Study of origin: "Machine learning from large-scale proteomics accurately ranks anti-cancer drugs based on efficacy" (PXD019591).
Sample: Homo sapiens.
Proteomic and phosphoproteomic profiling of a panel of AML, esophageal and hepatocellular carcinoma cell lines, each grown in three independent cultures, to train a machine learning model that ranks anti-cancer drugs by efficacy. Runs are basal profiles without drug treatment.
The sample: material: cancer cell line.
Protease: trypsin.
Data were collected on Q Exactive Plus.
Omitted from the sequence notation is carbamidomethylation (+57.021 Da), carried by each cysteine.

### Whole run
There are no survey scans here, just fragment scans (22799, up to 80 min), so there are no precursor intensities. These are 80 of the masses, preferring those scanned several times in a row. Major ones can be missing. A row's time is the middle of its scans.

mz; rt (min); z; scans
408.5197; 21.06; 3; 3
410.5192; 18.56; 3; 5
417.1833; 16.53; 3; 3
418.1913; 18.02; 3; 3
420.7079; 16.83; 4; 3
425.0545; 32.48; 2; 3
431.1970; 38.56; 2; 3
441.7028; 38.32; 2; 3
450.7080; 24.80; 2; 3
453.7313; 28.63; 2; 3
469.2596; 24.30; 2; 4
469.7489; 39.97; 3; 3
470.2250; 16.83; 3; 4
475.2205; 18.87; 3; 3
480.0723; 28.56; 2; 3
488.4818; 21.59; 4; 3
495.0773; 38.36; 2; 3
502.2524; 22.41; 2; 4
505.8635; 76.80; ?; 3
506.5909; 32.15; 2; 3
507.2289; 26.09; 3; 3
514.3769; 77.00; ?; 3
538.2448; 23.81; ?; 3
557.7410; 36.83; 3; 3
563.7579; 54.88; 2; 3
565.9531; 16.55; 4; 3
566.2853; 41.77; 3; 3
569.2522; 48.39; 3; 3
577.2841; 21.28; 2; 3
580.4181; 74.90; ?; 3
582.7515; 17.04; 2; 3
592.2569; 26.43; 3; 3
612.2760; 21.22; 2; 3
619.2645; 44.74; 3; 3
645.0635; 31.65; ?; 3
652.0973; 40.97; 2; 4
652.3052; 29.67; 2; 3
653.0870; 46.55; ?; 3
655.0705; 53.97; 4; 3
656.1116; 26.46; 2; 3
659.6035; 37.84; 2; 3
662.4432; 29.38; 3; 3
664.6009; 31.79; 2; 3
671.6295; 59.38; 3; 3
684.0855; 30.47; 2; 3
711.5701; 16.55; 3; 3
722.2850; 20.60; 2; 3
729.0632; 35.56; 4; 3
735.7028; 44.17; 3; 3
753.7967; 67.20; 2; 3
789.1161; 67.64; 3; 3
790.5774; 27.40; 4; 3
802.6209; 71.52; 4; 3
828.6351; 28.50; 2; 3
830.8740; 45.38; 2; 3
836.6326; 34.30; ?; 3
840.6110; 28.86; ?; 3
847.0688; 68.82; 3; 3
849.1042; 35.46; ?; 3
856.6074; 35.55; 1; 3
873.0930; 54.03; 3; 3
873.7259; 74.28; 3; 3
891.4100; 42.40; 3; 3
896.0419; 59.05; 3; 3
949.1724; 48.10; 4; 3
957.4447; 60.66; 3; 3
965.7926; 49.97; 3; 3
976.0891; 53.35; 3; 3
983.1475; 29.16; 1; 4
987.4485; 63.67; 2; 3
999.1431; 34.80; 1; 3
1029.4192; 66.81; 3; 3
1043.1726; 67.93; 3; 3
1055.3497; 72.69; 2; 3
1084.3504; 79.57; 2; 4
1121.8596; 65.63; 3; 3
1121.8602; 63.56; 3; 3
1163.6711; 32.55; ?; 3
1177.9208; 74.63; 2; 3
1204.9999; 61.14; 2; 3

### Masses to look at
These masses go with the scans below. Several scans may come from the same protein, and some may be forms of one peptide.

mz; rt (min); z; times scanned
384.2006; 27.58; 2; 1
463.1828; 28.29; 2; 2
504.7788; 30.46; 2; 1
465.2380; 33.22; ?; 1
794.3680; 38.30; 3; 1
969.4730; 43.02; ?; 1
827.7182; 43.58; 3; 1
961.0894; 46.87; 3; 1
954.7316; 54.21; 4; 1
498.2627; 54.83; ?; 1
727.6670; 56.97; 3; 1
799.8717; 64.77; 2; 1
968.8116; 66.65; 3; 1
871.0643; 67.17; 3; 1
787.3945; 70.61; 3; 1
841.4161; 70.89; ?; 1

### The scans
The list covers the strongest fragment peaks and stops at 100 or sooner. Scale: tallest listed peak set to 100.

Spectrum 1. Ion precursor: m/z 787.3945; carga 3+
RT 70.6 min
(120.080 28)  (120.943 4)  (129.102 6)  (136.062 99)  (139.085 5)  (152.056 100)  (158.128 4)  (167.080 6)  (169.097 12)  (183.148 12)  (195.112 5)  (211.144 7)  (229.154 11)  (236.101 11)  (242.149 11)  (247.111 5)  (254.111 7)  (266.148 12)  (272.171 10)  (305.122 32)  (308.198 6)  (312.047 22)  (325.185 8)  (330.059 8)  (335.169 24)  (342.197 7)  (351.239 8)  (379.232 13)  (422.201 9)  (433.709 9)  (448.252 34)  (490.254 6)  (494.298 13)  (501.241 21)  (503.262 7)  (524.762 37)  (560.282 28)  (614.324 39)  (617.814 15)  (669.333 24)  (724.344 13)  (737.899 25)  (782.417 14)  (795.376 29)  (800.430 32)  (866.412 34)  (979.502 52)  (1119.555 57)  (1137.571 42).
First choice: NPLFDHAALSAPLPAPSS[+79.9663]PPALP [likely, 65%] / NPLFDHAALSAPLPAPS[+79.9663]SPPALP [long shot, 20%]
The fragments leave the site open.
Fragment annotation for the first candidate: 120.080 (Imm-F) | 211.144 (y2-H2O) | 229.154 (y2) | 266.148 (int. PAP) | 308.198 (int. PLP) | 325.185 (b3) | 379.232 (y4-H2O) | 433.709 (b8(2+)) | 490.254 (b9(2+)) | 494.298 (y5) | 524.762 (b10-H2O(2+)) | 560.282 (b11-H2O(2+)) | 617.814 (b12(2+)) | 724.344 (b6) | 795.376 (b7) | 866.412 (b8) | 979.502 (b9) | 1119.555 (b11-H2O) | 1137.571 (b11)

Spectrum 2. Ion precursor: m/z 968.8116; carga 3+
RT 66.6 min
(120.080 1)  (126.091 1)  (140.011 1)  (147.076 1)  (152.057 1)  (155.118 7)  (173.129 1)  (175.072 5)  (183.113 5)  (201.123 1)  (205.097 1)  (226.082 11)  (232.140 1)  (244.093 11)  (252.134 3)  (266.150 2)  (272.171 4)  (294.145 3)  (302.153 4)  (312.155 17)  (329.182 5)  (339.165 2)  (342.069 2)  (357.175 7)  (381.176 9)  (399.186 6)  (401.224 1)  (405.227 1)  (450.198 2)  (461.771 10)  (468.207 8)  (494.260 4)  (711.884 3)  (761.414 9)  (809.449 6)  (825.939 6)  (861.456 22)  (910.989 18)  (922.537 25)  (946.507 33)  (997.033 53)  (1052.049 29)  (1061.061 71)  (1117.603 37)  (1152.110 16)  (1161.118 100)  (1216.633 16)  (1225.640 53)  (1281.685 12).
First choice: SSS[+79.9663]LESLQTAVAEVTLNGDIPFHRPR [likely, 80%] / SS[+79.9663]SLESLQTAVAEVTLNGDIPFHRPR [long shot, 10%]
The fragments leave the site open.
Fragment annotation for the first candidate: 120.080 (Imm-F) | 147.076 (a2) | 173.129 (int. SL-CO) | 175.072 (b2) | 183.113 (int. SL-H2O) | 201.123 (int. SL) | 244.093 (b3-H3PO4) | 272.171 (y2) | 329.182 (int. SLQ) | 342.069 (b3) | 357.175 (b4-H3PO4) | 405.227 (y6(2+)) | 461.771 (y7(2+)) | 711.884 (y12(2+)) | 761.414 (y13(2+)) | 809.449 (y6) | 825.939 (y14(2+)) | 861.456 (y15(2+)) | 910.989 (y16(2+)) | 922.537 (y7) | 946.507 (y17(2+)) | 997.033 (y18(2+)) | 1052.049 (y19-H2O(2+)) | 1061.061 (y19(2+)) | 1117.603 (y20(2+)) | 1152.110 (y21-H2O(2+)) | 1161.118 (y21(2+)) | 1216.633 (y22-H2O(2+)) | 1225.640 (y22(2+))

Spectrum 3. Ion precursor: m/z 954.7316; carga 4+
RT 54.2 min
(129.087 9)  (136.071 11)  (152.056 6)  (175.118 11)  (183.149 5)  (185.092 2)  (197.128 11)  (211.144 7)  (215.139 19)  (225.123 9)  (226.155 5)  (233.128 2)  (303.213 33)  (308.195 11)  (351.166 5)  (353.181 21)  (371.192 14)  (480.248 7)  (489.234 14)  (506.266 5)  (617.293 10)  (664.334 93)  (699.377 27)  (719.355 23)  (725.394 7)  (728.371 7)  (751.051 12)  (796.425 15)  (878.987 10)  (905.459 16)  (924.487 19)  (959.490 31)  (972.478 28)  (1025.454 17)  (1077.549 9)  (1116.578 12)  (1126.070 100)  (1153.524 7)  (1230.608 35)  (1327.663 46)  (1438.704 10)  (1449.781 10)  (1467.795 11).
First choice: EIQISPS[+79.9663]PKPHASLPPLPLYDQPPSSPYPSPDKR [toss-up, 45%] / EIQIS[+79.9663]PSPKPHASLPPLPLYDQPPSSPYPSPDKR [long shot, 35%] / EIQISPSPKPHAS[+79.9663]LPPLPLYDQPPSSPYPSPDKR [long shot, 10%]
The fragments leave the site open.
Fragment annotation for the first candidate: 175.118 (y1) | 183.149 (int. LP-CO) | 185.092 (int. SP) | 211.144 (int. LP) | 215.139 (a2) | 225.123 (b2-H2O) | 226.155 (int. PK) | 303.213 (y2) | 308.195 (int. LPP) | 353.181 (b3-H2O) | 371.192 (b3) | 480.248 (y8(2+)) | 489.234 (int. PLYD) | 617.293 (int. PLYDQ) | 664.334 (y12(2+)) | 699.377 (y6) | 719.355 (y13-H2O(2+)) | 728.371 (y13(2+)) | 751.051 (y20(3+)) | 959.490 (y8) | 972.478 (y17(2+)) | 1077.549 (y19(2+)) | 1126.070 (y20(2+)) | 1230.608 (y11) | 1327.663 (y12) | 1438.704 (y13-NH3) | 1467.795 (b14-H3PO4)

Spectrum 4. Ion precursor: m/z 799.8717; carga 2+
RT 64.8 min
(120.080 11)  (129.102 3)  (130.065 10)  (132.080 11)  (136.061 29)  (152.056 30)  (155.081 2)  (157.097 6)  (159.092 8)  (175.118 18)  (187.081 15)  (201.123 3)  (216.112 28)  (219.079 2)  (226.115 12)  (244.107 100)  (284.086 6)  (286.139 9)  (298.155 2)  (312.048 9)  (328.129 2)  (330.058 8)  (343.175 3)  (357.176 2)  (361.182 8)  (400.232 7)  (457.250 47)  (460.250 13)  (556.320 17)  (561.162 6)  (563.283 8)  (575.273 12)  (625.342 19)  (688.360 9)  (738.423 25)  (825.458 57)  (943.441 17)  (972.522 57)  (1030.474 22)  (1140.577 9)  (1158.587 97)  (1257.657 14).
First choice: GWVGEFSLS[+79.9663]VGPQR [near certain, 99%]
Fragment annotation: 120.080 (Imm-F) | 129.102 (int. VG-CO) | 155.081 (int. GP) | 157.097 (int. VG) | 159.092 (Imm-W) | 175.118 (y1) | 201.123 (int. SL) | 216.112 (a2) | 244.107 (b2) | 286.139 (int. VGE) | 343.175 (b3) | 400.232 (y3) | 457.250 (y4) | 556.320 (y5) | 625.342 (y6-H3PO4) | 738.423 (y7-H3PO4) | 825.458 (y8-H3PO4) | 972.522 (y9-H3PO4) | 1158.587 (y11-H3PO4) | 1257.657 (y12-H3PO4)

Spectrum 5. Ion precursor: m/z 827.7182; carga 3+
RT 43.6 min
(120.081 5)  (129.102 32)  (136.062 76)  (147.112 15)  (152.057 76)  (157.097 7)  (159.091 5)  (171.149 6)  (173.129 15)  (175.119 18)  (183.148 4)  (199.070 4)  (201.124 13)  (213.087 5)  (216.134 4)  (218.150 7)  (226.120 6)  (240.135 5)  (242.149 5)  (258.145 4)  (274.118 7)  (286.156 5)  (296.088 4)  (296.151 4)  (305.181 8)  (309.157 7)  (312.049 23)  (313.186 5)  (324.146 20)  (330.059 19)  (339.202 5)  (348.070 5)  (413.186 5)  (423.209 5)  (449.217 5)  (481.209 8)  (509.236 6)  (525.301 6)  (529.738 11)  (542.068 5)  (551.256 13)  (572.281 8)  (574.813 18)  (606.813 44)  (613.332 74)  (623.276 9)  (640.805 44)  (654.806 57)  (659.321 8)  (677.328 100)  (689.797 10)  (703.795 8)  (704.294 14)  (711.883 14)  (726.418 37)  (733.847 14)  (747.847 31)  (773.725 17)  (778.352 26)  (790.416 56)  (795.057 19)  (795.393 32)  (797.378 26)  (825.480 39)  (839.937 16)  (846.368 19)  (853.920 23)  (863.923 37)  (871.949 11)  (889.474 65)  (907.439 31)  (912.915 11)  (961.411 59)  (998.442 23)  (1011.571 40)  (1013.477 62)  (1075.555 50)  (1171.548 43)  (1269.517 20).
First choice: LSSESHHGGS[+79.9663]PIHWVLPAGM[+15.9949]SAK [likely, 80%] / LSS[+79.9663]ESHHGGSPIHWVLPAGM[+15.9949]SAK [long shot, 10%] / LSSES[+79.9663]HHGGSPIHWVLPAGM[+15.9949]SAK [long shot, 10%]
The fragments leave the site open.
Fragment annotation for the first candidate: 129.102 (y1-H2O) | 147.112 (y1) | 159.091 (Imm-W) | 173.129 (a2) | 201.124 (b2) | 218.150 (y2) | 226.120 (int. PAG) | 286.156 (int. WV) | 296.151 (int. HW-CO) | 305.181 (y3) | 324.146 (int. HW) | 339.202 (int. LPAG) | 481.209 (b10-H3PO4(2+)) | 509.236 (y5) | 529.738 (b11-H3PO4(2+)) | 574.813 (y11-CH4SO(2+)) | 606.813 (y11(2+)) | 613.332 (y7-CH4SO) | 623.276 (b6-H2O) | 654.806 (b13-H3PO4(2+)) | 659.321 (y7-H2O) | 677.328 (y7) | 703.795 (b13(2+)) | 711.883 (y13(2+)) | 726.418 (y8-CH4SO) | 747.847 (b14-H3PO4(2+)) | 778.352 (b7) | 790.416 (y8) | 795.057 (prec-H3PO4(3+)) | 795.393 (y14(2+)) | 797.378 (b15-H3PO4(2+)) | 825.480 (y9-CH4SO) | 846.368 (b15(2+)) | 853.920 (b16-H3PO4(2+)) | 871.949 (y17-H3PO4(2+)) | 889.474 (y9) | 961.411 (b10-H3PO4) | 1075.555 (y10) | 1171.548 (b12-H3PO4) | 1269.517 (b12)

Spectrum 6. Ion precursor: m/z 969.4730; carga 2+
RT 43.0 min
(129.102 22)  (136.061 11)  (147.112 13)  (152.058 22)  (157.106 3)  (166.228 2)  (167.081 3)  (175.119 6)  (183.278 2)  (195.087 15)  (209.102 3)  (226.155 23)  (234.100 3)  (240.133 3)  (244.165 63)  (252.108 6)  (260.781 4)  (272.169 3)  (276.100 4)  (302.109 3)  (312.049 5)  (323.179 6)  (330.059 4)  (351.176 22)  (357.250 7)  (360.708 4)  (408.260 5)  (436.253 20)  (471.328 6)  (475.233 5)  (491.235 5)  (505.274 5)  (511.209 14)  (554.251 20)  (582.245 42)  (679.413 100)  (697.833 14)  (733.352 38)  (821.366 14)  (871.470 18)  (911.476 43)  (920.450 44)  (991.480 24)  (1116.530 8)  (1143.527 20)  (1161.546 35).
First choice: HGGVCAPAAVATS[+79.9663]PPGAIPK [very likely, 90%] / HGGVCAPAAVAT[+79.9663]SPPGAIPK [long shot, 10%]
The fragments leave the site open.
Fragment annotation for the first candidate: 129.102 (y1-H2O) | 147.112 (y1) | 195.087 (b2) | 226.155 (y2-H2O) | 234.100 (b3-H2O) | 240.133 (int. APA) | 244.165 (y2) | 252.108 (b3) | 351.176 (b4) | 357.250 (y3) | 436.253 (int. PPGAI) | 511.209 (b5) | 554.251 (a6) | 582.245 (b6) | 679.413 (y7) | 821.366 (b9) | 920.450 (b10) | 991.480 (b11) | 1161.546 (b13-H3PO4)

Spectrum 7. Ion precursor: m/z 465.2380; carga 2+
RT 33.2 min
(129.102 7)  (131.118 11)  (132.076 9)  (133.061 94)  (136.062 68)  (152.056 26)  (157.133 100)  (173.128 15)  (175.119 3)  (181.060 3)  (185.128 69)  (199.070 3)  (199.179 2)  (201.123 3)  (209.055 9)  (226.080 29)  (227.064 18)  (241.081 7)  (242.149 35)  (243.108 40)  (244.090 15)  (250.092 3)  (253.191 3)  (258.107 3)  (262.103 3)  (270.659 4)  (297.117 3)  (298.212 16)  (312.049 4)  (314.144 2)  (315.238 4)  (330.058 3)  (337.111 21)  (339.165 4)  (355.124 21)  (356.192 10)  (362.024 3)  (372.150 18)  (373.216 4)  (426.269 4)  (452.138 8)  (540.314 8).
First choice: AILQNQEN [near certain, 99%]
Fragment annotation: 133.061 (y1) | 157.133 (a2) | 185.128 (b2) | 242.149 (int. LQ) | 243.108 (int. QN) | 244.090 (y2-H2O) | 258.107 (int. QE) | 262.103 (y2) | 298.212 (b3) | 356.192 (int. LQN) | 372.150 (y3-H2O) | 426.269 (b4) | 540.314 (b5)

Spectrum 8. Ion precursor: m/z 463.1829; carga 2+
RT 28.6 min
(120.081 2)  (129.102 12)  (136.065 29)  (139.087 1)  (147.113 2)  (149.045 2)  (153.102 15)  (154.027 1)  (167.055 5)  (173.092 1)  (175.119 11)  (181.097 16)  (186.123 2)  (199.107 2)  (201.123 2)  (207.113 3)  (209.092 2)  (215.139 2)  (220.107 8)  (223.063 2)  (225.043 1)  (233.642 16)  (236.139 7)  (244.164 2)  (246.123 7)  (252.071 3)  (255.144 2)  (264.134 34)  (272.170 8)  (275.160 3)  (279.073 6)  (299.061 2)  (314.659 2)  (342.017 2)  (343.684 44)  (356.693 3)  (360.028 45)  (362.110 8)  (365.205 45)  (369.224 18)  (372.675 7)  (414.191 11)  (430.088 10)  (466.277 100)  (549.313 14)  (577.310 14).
First choice: T[+79.9663]PT[+79.9663]PPPR [near certain, 99%]
Fragment annotation: 154.027 (a1) | 175.119 (y1) | 181.097 (b2-H3PO4) | 233.642 (y4(2+)) | 255.144 (y2-NH3) | 272.170 (y2) | 275.160 (y5-H3PO4(2+)) | 279.073 (b2) | 362.110 (b3-H3PO4) | 369.224 (y3) | 372.675 (y6(2+)) | 414.191 (prec-H3PO4(2+)) | 466.277 (y4) | 549.313 (y5-H3PO4)

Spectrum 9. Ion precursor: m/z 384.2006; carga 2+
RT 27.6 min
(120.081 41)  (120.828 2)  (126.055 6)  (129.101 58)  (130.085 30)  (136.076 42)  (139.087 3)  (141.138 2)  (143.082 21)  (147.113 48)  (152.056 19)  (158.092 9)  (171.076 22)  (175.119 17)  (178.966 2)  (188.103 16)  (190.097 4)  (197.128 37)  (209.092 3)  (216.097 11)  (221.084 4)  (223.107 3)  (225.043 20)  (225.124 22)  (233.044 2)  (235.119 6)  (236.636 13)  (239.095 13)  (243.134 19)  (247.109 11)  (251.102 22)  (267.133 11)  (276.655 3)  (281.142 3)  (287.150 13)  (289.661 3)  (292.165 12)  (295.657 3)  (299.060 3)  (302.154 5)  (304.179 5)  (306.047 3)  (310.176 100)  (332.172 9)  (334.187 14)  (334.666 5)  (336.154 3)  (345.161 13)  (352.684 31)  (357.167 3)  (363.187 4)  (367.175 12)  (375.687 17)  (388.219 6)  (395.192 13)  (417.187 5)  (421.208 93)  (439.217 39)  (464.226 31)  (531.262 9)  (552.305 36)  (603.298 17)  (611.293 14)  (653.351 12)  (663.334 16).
First choice: no confident match

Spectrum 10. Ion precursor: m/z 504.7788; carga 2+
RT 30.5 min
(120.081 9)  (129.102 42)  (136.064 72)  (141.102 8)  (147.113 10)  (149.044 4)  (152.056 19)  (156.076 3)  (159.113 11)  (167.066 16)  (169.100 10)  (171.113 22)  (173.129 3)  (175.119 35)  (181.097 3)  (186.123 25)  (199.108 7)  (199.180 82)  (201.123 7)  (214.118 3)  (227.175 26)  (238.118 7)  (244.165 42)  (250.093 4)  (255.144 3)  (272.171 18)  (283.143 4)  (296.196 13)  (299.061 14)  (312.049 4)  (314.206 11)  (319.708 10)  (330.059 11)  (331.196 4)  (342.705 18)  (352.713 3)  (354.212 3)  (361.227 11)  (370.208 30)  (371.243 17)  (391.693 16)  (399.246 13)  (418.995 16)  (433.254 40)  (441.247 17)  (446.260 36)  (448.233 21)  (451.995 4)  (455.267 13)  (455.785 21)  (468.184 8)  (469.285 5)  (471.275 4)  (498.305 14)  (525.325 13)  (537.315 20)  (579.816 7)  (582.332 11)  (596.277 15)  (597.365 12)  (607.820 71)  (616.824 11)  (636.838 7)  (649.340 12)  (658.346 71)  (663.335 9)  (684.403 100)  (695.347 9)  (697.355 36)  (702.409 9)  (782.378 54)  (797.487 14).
First choice: LLSVKGS[+79.9663]PK [near certain, 99%]
Fragment annotation: 129.102 (y1-H2O) | 147.113 (y1) | 199.180 (a2) | 227.175 (b2) | 244.165 (y2) | 296.196 (b3-H2O) | 314.206 (b3) | 342.705 (y7-H3PO4(2+)) | 370.208 (y4-H3PO4) | 391.693 (y7(2+)) | 399.246 (y8-H3PO4(2+)) | 448.233 (y8(2+)) | 455.785 (prec-H3PO4(2+)) | 468.184 (y4) | 498.305 (y5-H3PO4) | 596.277 (y5) | 597.365 (y6-H3PO4) | 684.403 (y7-H3PO4) | 695.347 (y6) | 782.378 (y7) | 797.487 (y8-H3PO4)

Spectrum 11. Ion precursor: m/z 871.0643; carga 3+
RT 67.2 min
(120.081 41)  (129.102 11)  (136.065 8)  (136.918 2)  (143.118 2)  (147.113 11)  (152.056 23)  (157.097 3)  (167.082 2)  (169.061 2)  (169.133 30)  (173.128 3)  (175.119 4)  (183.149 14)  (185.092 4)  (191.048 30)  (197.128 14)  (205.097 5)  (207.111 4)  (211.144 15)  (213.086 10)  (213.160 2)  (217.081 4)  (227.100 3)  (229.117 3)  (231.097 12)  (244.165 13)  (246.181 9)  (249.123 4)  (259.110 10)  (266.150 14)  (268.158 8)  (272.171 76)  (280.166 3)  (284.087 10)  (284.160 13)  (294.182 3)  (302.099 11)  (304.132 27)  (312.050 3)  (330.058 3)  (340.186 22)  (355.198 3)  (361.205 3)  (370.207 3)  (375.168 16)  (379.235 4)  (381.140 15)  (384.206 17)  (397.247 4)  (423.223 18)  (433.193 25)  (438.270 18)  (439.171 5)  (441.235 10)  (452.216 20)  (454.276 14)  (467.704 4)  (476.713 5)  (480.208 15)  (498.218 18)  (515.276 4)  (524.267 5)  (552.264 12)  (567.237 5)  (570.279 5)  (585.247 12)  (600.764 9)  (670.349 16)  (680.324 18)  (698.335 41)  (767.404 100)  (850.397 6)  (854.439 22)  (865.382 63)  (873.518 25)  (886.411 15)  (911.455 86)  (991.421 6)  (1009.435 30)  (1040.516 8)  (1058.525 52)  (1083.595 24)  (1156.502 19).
First choice: EGDPVSLSTPLETEFGSPSELS[+79.9663]PR [near certain, 99%]
Fragment annotation: 120.081 (Imm-F) | 157.097 (int. SP-CO) | 167.082 (int. SP-H2O) | 169.061 (b2-H2O) | 169.133 (int. PV-CO) | 175.119 (y1) | 183.149 (int. PL-CO) | 185.092 (int. SP) | 197.128 (int. PV) | 205.097 (int. FG) | 211.144 (int. PL) | 213.086 (int. DP) | 217.081 (int. SE) | 231.097 (int. ET) | 266.150 (int. PVS-H2O) | 272.171 (y2) | 284.087 (b3-H2O) | 284.160 (int. PVS) | 302.099 (b3) | 340.186 (int. PLE) | 381.140 (b4-H2O) | 384.206 (y7-H3PO4(2+)) | 397.247 (int. PVSL) | 433.193 (y7(2+)) | 439.171 (y3) | 441.235 (int. TPLE) | 454.276 (y4-H3PO4) | 467.704 (y8-H2O(2+)) | 476.713 (y8(2+)) | 480.208 (b5-H2O) | 498.218 (b5) | 567.237 (b6-H2O) | 570.279 (int. PLETE) | 585.247 (b6) | 670.349 (y6-H3PO4) | 680.324 (b7-H2O) | 698.335 (b7) | 767.404 (y7-H3PO4) | 854.439 (y8-H3PO4) | 865.382 (y7) | 886.411 (b9) | 911.455 (y9-H3PO4) | 991.421 (y9-H2O) | 1009.435 (y9) | 1058.525 (y10-H3PO4) | 1156.502 (y10)

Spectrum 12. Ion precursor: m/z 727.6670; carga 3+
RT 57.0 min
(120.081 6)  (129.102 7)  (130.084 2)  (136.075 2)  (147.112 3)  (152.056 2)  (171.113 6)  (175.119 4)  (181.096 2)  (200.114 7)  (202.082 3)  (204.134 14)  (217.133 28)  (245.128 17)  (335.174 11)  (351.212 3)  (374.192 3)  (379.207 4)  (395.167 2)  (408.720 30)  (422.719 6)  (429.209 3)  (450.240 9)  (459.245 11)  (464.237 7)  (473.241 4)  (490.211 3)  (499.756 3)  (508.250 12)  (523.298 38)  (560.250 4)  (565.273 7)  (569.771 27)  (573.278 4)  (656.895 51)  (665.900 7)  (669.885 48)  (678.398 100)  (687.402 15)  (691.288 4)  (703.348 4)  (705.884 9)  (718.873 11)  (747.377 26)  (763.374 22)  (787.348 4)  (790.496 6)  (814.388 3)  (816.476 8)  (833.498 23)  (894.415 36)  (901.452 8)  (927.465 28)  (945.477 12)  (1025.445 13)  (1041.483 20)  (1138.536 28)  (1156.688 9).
First choice: LGAHEGLS[+79.9663]PTPFMNSNLMGK [near certain, 99%]
Fragment annotation: 120.081 (Imm-F) | 129.102 (y1-H2O) | 130.084 (y1-NH3) | 147.112 (y1) | 171.113 (b2) | 204.134 (y2) | 335.174 (y3) | 351.212 (a4) | 374.192 (b8-H3PO4(2+)) | 379.207 (b4) | 395.167 (int. GAHE) | 422.719 (b9-H3PO4(2+)) | 429.209 (int. NSNL) | 473.241 (b10-H3PO4(2+)) | 490.211 (int. PFMN) | 508.250 (b5) | 565.273 (b6) | 569.771 (y10(2+)) | 691.288 (int. PFMNSN) | 747.377 (b8-H3PO4) | 763.374 (y7) | 894.415 (y8) | 945.477 (b10-H3PO4) | 1025.445 (b10-H2O) | 1041.483 (y9) | 1138.536 (y10)

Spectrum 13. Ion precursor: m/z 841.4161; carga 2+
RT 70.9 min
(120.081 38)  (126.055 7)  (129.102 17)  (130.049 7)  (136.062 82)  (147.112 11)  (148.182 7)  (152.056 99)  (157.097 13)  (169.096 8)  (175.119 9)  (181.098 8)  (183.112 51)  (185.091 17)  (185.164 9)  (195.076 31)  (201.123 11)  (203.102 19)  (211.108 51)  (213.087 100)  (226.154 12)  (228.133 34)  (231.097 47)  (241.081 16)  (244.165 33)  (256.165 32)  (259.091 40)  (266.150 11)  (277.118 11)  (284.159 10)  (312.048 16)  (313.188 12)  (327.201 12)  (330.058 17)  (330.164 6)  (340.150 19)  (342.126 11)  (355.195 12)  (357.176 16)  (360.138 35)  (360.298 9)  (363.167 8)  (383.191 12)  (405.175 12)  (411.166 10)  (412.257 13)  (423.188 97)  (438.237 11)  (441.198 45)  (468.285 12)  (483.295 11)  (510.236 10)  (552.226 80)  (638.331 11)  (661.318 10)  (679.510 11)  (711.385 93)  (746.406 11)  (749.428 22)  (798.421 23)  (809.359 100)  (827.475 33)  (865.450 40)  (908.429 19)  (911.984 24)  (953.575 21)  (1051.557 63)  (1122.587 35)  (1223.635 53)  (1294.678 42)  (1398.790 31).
First choice: VGVFEEIVPMGIS[+79.9663]PK [near certain, 99%]
Fragment annotation: 120.081 (Imm-F) | 129.102 (a2) | 147.112 (y1) | 157.097 (b2) | 226.154 (y2-H2O) | 244.165 (y2) | 256.165 (b3) | 313.188 (y3-H3PO4) | 411.166 (y3) | 483.295 (y5-H3PO4) | 661.318 (b6) | 711.385 (y7-H3PO4) | 809.359 (y7) | 908.429 (y8)

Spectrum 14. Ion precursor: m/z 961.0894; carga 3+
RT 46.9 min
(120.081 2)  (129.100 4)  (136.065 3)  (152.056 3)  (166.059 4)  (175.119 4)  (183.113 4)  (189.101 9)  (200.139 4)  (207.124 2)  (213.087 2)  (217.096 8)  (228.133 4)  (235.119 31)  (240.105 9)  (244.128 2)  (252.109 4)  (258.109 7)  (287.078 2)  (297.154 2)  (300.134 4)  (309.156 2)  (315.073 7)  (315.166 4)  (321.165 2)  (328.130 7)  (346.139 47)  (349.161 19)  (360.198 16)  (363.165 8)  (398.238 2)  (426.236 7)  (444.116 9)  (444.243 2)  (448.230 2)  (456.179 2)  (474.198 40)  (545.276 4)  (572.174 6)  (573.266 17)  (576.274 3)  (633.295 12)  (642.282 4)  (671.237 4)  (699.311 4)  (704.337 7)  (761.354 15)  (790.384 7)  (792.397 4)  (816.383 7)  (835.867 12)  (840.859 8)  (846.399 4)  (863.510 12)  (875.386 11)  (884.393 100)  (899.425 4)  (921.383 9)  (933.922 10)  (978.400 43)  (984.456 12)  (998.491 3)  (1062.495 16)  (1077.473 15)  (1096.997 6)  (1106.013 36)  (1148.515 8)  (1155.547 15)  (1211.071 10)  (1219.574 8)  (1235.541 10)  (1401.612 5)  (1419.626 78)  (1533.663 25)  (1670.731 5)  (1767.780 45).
First choice: S[+79.9663]FEQVSGVTVPHNPSSAVGCGAGTDANR [near certain, 99%]
Fragment annotation: 120.081 (Imm-F) | 175.119 (y1) | 200.139 (int. QV-CO) | 207.124 (int. PH-CO) | 217.096 (b2-H3PO4) | 228.133 (int. QV) | 235.119 (int. PH) | 244.128 (int. VSG) | 252.109 (int. HN) | 258.109 (int. EQ) | 287.078 (a2) | 297.154 (int. QVS-H2O) | 315.073 (b2) | 315.166 (int. QVS) | 346.139 (b3-H3PO4) | 349.161 (int. PHN) | 360.198 (y3) | 444.116 (b3) | 448.230 (int. VPHN) | 474.198 (b4-H3PO4) | 572.174 (b4) | 573.266 (b5-H3PO4) | 576.274 (y5) | 633.295 (y6) | 671.237 (b5) | 704.337 (y7) | 761.354 (y8) | 816.383 (b8-H3PO4) | 835.867 (y17(2+)) | 875.386 (y18-H2O(2+)) | 884.393 (y18(2+)) | 921.383 (y9) | 933.922 (y19(2+)) | 978.400 (y10) | 984.456 (y20(2+)) | 1062.495 (y22(2+)) | 1077.473 (y11) | 1096.997 (y23-H2O(2+)) | 1106.013 (y23(2+)) | 1148.515 (y12) | 1155.547 (y24(2+)) | 1211.071 (y25-NH3(2+)) | 1219.574 (y25(2+)) | 1235.541 (y13) | 1401.612 (y15-H2O) | 1419.626 (y15) | 1533.663 (y16) | 1670.731 (y17) | 1767.780 (y18)

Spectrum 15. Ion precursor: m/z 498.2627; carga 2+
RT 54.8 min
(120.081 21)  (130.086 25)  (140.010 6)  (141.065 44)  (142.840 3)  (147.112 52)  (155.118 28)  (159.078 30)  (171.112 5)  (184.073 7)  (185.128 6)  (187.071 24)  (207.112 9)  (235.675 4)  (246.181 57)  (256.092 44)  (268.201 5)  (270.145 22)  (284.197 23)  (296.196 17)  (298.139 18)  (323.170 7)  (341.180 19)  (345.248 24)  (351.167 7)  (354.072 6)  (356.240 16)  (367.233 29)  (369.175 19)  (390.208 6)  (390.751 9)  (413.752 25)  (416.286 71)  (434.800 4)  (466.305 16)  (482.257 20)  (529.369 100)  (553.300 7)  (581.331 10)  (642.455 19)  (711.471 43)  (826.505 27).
First choice: ADS[+79.9663]LLAVVK [near certain, 99%]
Fragment annotation: 130.086 (y1-NH3) | 147.112 (y1) | 159.078 (a2) | 171.112 (int. AV) | 185.128 (int. LA) | 187.071 (b2) | 246.181 (y2) | 256.092 (b3-H3PO4) | 284.197 (int. LAV) | 345.248 (y3) | 354.072 (b3) | 356.240 (y7-H3PO4(2+)) | 369.175 (b4-H3PO4) | 413.752 (y8-H3PO4(2+)) | 416.286 (y4) | 482.257 (b5-H3PO4) | 529.369 (y5) | 553.300 (b6-H3PO4) | 642.455 (y6) | 711.471 (y7-H3PO4) | 826.505 (y8-H3PO4)

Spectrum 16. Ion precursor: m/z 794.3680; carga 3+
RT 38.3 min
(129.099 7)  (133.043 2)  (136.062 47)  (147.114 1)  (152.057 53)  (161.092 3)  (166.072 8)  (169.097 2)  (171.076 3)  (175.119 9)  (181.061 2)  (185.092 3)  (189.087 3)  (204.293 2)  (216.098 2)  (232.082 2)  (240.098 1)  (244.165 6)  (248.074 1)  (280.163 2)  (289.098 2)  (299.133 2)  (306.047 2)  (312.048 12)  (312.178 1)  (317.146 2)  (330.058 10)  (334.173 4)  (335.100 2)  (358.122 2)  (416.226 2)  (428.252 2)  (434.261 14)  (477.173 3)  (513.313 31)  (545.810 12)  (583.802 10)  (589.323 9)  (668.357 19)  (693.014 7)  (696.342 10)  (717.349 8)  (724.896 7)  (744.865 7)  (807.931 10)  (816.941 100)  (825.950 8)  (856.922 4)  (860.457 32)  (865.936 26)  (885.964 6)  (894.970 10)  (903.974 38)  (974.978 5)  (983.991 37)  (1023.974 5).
First choice: TSQCSSPSLSASPGS[+79.9663]PTRPQIR [very likely, 90%] / TSQCSSPSLSAS[+79.9663]PGSPTRPQIR [long shot, 5%]
The fragments leave the site open.
Fragment annotation for the first candidate: 133.043 (Imm-C(cam)) | 161.092 (a2) | 171.076 (b2-H2O) | 175.119 (y1) | 185.092 (int. SP) | 189.087 (b2) | 216.098 (int. SQ) | 289.098 (int. QC) | 299.133 (b3-H2O) | 317.146 (b3) | 335.100 (int. CSS) | 434.261 (y7(2+)) | 477.173 (b4) | 513.313 (y4) | 545.810 (y10-H3PO4(2+)) | 589.323 (y11-H3PO4(2+)) | 668.357 (y13-H3PO4(2+)) | 717.349 (y13(2+)) | 724.896 (y14-H3PO4(2+)) | 816.941 (y16-H3PO4(2+)) | 856.922 (y16-H2O(2+)) | 860.457 (y17-H3PO4(2+)) | 865.936 (y16(2+)) | 903.974 (y18-H3PO4(2+)) | 983.991 (y19-H3PO4(2+)) | 1023.974 (y19-H2O(2+))

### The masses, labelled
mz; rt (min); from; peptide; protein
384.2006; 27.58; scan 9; not assigned; -
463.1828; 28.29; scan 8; T[+79.9663]PT[+79.9663]PPPR; SRRM1
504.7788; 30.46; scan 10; LLSVKGS[+79.9663]PK; SPEN
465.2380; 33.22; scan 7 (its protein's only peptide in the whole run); AILQNQEN; APOBEC3G (rests on one peptide)
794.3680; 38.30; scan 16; TSQCSSPSLSASPGS[+79.9663]PTRPQIR (site uncertain); ZEB1
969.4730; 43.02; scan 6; HGGVCAPAAVATS[+79.9663]PPGAIPK (site uncertain); TACC3
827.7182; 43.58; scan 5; LSSESHHGGS[+79.9663]PIHWVLPAGM[+15.9949]SAK (site uncertain); YTHDC1
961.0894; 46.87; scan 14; S[+79.9663]FEQVSGVTVPHNPSSAVGCGAGTDANR; HYCC1
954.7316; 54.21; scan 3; EIQISPS[+79.9663]PKPHASLPPLPLYDQPPSSPYPSPDKR (site uncertain); FCHSD2
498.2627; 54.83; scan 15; ADS[+79.9663]LLAVVK; SAFB (or a close relative)
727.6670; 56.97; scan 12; LGAHEGLS[+79.9663]PTPFMNSNLMGK; TCF12
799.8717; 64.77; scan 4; GWVGEFSLS[+79.9663]VGPQR; TNKS1BP1
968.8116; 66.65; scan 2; SSS[+79.9663]LESLQTAVAEVTLNGDIPFHRPR (site uncertain); PARD3
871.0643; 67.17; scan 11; EGDPVSLSTPLETEFGSPSELS[+79.9663]PR; WRAP53
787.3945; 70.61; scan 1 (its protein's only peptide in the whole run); NPLFDHAALSAPLPAPSS[+79.9663]PPALP (site uncertain); NPDC1 (rests on one peptide)
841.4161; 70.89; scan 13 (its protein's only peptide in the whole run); VGVFEEIVPMGIS[+79.9663]PK; TSTD2 (rests on one peptide)